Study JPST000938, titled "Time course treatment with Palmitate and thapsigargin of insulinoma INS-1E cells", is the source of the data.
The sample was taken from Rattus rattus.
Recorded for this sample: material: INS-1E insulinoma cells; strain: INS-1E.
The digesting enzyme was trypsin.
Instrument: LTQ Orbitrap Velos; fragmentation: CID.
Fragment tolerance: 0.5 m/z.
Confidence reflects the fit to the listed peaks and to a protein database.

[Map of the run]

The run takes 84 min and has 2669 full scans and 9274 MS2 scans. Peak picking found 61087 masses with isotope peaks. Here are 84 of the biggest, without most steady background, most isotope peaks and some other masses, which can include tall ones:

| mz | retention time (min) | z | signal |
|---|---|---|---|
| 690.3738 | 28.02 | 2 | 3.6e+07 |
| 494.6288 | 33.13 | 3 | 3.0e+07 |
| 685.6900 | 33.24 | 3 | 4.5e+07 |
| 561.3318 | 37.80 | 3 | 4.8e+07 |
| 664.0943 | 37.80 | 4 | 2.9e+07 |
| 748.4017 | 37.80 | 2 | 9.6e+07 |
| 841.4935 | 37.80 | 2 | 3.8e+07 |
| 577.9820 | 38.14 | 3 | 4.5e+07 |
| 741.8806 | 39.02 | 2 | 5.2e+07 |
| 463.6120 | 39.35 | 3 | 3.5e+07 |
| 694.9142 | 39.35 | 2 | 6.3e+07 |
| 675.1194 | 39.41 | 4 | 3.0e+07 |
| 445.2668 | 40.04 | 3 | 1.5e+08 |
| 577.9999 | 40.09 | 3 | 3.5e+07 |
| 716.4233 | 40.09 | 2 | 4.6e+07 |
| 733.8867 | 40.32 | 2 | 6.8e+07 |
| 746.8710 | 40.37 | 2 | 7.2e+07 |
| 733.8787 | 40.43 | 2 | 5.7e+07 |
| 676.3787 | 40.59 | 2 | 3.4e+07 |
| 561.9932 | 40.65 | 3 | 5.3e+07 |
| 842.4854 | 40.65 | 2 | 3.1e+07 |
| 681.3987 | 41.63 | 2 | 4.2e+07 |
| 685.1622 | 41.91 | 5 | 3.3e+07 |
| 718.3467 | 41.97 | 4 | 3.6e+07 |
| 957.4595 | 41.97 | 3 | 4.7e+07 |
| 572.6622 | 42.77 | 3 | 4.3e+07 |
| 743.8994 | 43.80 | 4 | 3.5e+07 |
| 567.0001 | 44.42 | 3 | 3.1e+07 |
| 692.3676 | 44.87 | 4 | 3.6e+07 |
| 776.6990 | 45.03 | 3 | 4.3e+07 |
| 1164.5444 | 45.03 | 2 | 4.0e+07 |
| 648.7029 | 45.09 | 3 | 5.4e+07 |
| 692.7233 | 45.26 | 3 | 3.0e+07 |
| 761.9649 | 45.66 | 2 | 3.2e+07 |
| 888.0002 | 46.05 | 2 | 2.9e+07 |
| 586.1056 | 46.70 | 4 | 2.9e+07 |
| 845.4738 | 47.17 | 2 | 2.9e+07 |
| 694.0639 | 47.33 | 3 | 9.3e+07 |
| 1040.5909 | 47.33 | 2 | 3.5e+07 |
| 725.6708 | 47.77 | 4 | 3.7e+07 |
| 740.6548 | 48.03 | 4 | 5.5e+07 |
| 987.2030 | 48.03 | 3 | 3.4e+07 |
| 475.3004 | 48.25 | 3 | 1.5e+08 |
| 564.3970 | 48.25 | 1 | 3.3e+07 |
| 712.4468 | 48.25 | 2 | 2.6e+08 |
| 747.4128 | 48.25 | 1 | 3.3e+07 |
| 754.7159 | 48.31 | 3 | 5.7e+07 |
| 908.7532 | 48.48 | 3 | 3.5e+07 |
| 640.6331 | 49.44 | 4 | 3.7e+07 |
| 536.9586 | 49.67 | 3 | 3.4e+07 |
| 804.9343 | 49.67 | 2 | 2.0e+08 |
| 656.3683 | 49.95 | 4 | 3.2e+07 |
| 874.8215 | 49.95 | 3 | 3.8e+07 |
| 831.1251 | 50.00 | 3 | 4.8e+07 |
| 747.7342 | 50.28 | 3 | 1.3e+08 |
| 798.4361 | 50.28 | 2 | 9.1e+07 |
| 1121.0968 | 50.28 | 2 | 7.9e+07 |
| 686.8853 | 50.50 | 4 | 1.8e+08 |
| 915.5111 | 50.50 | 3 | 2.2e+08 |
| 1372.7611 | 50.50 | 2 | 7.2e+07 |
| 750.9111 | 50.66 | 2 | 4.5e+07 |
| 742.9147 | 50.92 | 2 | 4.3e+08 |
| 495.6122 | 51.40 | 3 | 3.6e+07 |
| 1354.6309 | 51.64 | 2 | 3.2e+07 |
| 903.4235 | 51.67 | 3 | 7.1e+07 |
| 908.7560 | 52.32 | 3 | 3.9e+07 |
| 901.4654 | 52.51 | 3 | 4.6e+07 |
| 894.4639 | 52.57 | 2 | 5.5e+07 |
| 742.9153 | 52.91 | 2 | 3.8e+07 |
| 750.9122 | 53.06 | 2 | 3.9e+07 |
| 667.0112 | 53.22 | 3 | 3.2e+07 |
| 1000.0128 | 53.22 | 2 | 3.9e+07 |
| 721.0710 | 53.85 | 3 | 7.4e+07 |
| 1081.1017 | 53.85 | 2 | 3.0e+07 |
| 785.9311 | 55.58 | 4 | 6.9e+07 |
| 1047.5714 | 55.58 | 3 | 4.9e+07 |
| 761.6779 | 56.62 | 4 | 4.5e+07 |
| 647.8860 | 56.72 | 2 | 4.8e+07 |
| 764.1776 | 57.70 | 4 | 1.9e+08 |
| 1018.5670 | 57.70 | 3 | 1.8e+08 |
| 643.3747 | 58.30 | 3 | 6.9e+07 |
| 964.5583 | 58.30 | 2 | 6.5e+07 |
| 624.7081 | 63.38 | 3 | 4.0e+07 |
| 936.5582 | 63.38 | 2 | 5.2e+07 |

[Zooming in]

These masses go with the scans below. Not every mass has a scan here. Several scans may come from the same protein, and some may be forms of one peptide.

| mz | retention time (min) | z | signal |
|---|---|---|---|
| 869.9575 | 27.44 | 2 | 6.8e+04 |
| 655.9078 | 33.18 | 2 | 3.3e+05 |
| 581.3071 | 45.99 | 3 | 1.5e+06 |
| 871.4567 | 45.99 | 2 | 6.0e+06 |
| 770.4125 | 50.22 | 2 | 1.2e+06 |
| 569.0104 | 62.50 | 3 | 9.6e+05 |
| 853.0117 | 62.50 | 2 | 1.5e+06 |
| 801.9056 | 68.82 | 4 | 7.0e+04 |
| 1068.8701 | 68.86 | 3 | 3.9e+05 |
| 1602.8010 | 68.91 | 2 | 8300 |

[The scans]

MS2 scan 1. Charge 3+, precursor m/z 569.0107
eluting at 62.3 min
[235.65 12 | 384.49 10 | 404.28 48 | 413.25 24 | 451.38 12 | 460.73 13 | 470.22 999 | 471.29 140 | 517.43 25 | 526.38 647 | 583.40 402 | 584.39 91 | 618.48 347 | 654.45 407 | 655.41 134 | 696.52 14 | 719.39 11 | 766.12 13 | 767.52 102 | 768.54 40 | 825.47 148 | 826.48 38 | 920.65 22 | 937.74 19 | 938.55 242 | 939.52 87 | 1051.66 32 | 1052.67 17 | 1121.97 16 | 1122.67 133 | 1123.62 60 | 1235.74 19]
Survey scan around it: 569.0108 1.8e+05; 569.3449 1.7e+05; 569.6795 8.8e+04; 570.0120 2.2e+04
Peak labels:
y4+ 470.22
b6++ 526.38
y6+ 654.45
y5+ 583.40
b8++ 618.48
b5+ 938.55
b4+ 825.47
y4+ M+1 471.29
y6+ M+1 655.41
b7+ 1122.67
y7+ 767.52
y5+ M+1 584.39
b5+ M+1 939.52
b7+ M+1 1123.62
b1+ 404.28
y7+ M+1 768.54
b4+ M+1 826.48
b6+ 1051.66
b6-H2O++ 517.43
b4++ 413.25
b5-H2O+ 920.65
b8+ 1235.74
b6+ M+1 1052.67
Suggested sequence: [iTRAQ8plex]-VYEELLAIPVVR (confident)

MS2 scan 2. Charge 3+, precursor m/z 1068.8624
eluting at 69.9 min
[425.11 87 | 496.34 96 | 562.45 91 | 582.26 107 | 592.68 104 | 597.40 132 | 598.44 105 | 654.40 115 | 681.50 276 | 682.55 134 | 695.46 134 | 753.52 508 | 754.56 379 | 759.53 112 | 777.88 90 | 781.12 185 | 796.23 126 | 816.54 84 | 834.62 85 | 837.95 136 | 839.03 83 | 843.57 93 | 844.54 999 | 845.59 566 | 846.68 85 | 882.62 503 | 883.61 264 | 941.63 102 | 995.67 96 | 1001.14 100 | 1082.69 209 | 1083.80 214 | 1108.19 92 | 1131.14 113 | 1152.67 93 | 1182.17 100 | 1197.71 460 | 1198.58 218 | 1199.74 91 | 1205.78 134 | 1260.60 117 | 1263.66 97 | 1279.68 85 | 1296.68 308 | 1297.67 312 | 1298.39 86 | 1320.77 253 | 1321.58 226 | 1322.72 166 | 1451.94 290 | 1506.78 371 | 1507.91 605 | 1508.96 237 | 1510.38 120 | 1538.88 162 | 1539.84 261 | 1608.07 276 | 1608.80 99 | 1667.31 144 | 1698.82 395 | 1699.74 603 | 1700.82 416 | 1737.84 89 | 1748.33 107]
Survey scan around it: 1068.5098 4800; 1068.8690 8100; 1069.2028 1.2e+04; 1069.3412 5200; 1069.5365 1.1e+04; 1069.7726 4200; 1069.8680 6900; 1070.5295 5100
Peak labels:
b4+ 844.54
b4+ M+1 845.59
y7+ 753.52
y8+ 882.62
y11+ 1197.71
b11+ 1698.82
y14+ or b24-H2O++ 1506.78
y12+ M+1 1297.67
y12+ 1296.68
b3+ 681.50
y8+ M+1 883.61
b8+ 1320.77
b8+ M+1 1321.58
y11+ M+1 1198.58
y10+ 1082.69
b10+ 1538.88
b7+ 1205.78
b3+ M+1 682.55
y5+ 597.40
b2+ 582.26
b5+ 941.63
y4+ 496.34
y9+ 995.67
y16+ 1737.84
a4+ 816.54
Suggested sequence: [iTRAQ8plex]-YNVYPTYDFAC[Carbamidomethyl]PIVDSIEGVTHALR (confident)

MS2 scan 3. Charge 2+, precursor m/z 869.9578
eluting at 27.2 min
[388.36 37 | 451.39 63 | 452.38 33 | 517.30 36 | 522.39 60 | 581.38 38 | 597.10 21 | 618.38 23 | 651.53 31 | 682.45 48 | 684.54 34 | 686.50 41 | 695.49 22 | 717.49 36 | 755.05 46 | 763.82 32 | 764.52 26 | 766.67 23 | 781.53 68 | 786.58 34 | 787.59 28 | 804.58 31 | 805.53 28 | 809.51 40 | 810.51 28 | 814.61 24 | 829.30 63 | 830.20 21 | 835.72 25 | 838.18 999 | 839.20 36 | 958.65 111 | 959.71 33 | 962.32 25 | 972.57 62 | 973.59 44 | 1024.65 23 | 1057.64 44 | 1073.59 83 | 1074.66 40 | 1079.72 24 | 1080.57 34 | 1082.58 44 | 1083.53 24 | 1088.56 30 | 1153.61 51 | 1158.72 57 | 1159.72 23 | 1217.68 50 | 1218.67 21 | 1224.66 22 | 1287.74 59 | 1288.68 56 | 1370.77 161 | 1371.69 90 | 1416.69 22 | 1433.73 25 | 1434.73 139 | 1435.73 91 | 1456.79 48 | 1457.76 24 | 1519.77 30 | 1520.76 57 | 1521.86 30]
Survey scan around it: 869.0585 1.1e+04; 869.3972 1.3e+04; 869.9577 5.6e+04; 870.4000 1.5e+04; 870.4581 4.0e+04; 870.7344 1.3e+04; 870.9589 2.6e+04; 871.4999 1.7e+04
Peak labels:
y6+ 958.65
b4+ 781.53
y1+ 451.39
y2+ 522.39
y9+ 1287.74
y8+ 1158.72
b9+ 1288.68
b8+ 1217.68
b3+ 682.45
y7+ 1057.64
b2+ 581.38
y6+ M+1 959.71
y3+ 651.53
b7+ 1088.56
y4+ 814.61
y8+ M+1 1159.72
b8+ M+1 1218.67
Suggested sequence: [iTRAQ8plex]-M[Oxidation]ETVSGYEAK[iTRAQ8plex] (confident)

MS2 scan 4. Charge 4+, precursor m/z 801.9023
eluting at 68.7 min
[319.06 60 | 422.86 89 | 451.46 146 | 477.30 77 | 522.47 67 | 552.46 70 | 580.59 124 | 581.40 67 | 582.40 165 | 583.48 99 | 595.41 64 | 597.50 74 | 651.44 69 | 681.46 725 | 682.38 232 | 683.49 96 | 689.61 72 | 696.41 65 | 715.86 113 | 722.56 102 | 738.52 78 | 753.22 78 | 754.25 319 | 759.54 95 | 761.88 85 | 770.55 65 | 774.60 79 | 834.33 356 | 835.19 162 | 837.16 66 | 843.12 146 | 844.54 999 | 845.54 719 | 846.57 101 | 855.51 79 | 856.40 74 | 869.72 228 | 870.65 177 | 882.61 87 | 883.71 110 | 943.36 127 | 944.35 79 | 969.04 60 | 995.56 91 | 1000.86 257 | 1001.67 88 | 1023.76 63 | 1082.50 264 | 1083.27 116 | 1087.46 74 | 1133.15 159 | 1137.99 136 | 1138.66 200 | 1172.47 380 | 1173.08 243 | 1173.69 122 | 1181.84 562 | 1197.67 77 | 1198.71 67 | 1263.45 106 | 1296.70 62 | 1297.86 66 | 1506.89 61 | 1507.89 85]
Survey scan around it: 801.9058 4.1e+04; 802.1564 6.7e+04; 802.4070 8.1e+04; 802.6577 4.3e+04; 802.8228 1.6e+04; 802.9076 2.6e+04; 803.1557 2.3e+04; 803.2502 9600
The same neutral mass as scan 2, in a different charge state. The peaks in common include that scan's b2+, b3+, b4+, y5+, y8+, y9+, y11+ and y12+.
Peak labels:
b4+ 844.54
b3+ 681.46
y15++ 834.33
y14++ 754.25
y10+ or y19++ 1082.50
y18++ 1000.86
b3+ M+1 682.38
y16++ 869.72
b2+ 582.40
y17++ 943.36
y9+ 995.56
b4++ 422.86
y8+ 882.61
y11+ 1197.67
y5+ 597.50
y11+ M+1 1198.71
y12+ 1296.70
y14+ 1506.89
Suggested sequence: [iTRAQ8plex]-YNVYPTYDFAC[Carbamidomethyl]PIVDSIEGVTHALR (confident)

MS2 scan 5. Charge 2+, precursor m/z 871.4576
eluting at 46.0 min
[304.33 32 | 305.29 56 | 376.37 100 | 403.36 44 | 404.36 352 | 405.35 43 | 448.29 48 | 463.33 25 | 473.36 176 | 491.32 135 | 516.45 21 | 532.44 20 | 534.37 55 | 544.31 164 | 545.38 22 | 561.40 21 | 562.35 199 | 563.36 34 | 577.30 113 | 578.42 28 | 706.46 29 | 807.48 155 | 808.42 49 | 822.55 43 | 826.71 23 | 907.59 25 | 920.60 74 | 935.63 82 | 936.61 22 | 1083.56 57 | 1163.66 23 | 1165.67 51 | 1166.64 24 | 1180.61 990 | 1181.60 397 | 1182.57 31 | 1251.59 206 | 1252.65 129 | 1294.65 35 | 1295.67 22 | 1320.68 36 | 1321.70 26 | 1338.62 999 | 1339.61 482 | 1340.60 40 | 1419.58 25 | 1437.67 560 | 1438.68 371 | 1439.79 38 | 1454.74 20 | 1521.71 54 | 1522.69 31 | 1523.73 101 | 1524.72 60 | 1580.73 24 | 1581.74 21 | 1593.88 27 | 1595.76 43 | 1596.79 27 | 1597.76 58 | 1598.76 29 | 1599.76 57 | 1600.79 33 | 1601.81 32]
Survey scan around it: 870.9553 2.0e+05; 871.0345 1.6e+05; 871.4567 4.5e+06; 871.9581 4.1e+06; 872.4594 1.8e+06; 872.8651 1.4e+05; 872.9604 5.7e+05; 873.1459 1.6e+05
Peak labels:
y11+ 1338.62
y9+ 1180.61
y11+ M+1 1339.61
y9+ M+1 1181.60
b1+ 404.36
y10+ 1251.59
b3+ 562.35
b2-H2O+ 473.36
b3-H2O+ 544.31
y6+ 807.48
b2+ 491.32
y10+ M+1 1252.65
y4+ 577.30
a1+ 376.37
b6+ 935.63
y7+ 920.60
y8+ 1083.56
a3+ 534.37
b8+ 1165.67
y6+ M+1 808.42
y3+ 448.29
b5+ 822.55
b1+ M+1 405.35
y11-H2O+ 1320.68
b9+ 1294.65
b3+ M+1 563.36
y5+ 706.46
y4+ M+1 578.42
a2+ 463.33
a6+ 907.59
b8+ M+1 1166.64
y9-NH3+ 1163.66
b6+ M+1 936.61
b9+ M+1 1295.67
b10+ 1454.74
Suggested sequence: [iTRAQ8plex]-VSAPYITEEC[Carbamidomethyl]LR (confident)

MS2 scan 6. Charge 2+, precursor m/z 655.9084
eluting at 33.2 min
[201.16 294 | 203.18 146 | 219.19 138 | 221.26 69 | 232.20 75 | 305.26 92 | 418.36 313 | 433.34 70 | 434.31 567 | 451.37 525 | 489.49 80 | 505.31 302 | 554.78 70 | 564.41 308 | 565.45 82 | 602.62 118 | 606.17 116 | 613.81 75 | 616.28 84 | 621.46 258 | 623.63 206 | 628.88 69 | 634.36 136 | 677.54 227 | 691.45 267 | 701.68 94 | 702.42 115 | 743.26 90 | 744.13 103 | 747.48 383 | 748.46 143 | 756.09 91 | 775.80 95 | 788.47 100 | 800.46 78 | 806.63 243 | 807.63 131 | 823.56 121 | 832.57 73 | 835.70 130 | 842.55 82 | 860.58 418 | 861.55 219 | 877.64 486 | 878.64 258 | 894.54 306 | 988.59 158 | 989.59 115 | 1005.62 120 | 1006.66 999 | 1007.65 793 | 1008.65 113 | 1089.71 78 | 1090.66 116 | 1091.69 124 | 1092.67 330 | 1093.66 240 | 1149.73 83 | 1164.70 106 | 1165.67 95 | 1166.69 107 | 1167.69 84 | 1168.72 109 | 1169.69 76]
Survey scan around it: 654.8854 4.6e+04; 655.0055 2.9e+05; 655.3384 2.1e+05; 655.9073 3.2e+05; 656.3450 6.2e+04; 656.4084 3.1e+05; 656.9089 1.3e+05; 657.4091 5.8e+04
Peak labels: nothing assigned
Suggested sequence: no confident match

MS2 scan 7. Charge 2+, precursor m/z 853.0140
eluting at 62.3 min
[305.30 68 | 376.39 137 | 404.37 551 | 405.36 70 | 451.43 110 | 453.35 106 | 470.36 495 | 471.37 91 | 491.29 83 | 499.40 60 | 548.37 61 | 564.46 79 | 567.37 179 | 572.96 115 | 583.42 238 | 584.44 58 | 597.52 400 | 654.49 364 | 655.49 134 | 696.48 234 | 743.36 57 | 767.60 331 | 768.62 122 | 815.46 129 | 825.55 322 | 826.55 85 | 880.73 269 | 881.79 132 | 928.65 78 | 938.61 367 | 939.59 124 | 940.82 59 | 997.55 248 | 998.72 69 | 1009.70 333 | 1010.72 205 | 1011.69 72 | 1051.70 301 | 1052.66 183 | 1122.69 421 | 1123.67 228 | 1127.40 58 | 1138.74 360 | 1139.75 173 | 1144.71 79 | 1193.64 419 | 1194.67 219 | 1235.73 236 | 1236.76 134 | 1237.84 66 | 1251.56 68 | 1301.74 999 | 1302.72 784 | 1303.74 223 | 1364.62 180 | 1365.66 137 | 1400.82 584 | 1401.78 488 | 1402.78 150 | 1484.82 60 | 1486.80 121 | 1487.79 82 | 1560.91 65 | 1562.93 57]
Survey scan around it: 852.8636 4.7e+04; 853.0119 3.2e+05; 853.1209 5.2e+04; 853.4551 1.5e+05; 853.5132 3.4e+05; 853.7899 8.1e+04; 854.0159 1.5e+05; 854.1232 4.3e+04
Same neutral mass as scan 1, in a different charge state and at about the same time. The peaks in common include scan 1's b5+, b6+, b7+, b8+, y4+, y5+, y6+ and y7+.
Peak labels:
y11+ 1301.74
y11+ M+1 1302.72
b1+ 404.37
y4+ 470.36
b7+ 1122.69
b5+ 938.61
y6+ 654.49
y10+ 1138.74
y9+ 1009.70
y7+ 767.60
b4+ 825.55
b6+ 1051.70
y8+ 880.73
y5+ 583.42
b8+ 1235.73
b3+ 696.48
b7+ M+1 1123.67
y9+ M+1 1010.72
b6+ M+1 1052.66
b2+ 567.37
y10+ M+1 1139.75
a1+ 376.39
b8+ M+1 1236.76
y6+ M+1 655.49
y8+ M+1 881.79
b5+ M+1 939.59
y7+ M+1 768.62
y4-NH3+ 453.35
y4+ M+1 471.37
b4+ M+1 826.55
b1+ M+1 405.36
y5+ M+1 584.44
Suggested sequence: [iTRAQ8plex]-VYEELLAIPVVR (confident)

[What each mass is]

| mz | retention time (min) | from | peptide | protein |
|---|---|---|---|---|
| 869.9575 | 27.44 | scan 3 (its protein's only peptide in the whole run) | [iTRAQ8plex]-M[Oxidation]ETVSGYEAK[iTRAQ8plex] | Ankrd13d (rests on one peptide) |
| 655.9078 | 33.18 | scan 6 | not assigned | - |
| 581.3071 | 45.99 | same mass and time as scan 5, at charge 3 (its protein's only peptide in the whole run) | [iTRAQ8plex]-VSAPYITEEC[Carbamidomethyl]LR | Ube3c (rests on one peptide) |
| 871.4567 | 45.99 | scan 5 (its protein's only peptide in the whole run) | [iTRAQ8plex]-VSAPYITEEC[Carbamidomethyl]LR | Ube3c (rests on one peptide) |
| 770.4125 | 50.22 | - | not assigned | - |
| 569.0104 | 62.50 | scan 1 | [iTRAQ8plex]-VYEELLAIPVVR | Eprs1 |
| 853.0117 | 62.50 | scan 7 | [iTRAQ8plex]-VYEELLAIPVVR | Eprs1 |
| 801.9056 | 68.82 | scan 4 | [iTRAQ8plex]-YNVYPTYDFAC[Carbamidomethyl]PIVDSIEGVTHALR | Eprs1 |
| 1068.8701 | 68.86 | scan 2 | [iTRAQ8plex]-YNVYPTYDFAC[Carbamidomethyl]PIVDSIEGVTHALR | Eprs1 |
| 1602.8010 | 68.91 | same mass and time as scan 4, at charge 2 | [iTRAQ8plex]-YNVYPTYDFAC[Carbamidomethyl]PIVDSIEGVTHALR | Eprs1 |

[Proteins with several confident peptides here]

- Scans 1, 2, 4 and 7: 2 peptides of Bifunctional glutamate/proline--tRNA ligase (Eprs1, A0A8I6GJ92, Rattus norvegicus). These scans cover residues 371-395 and 1203-1214 of its 1519 residues.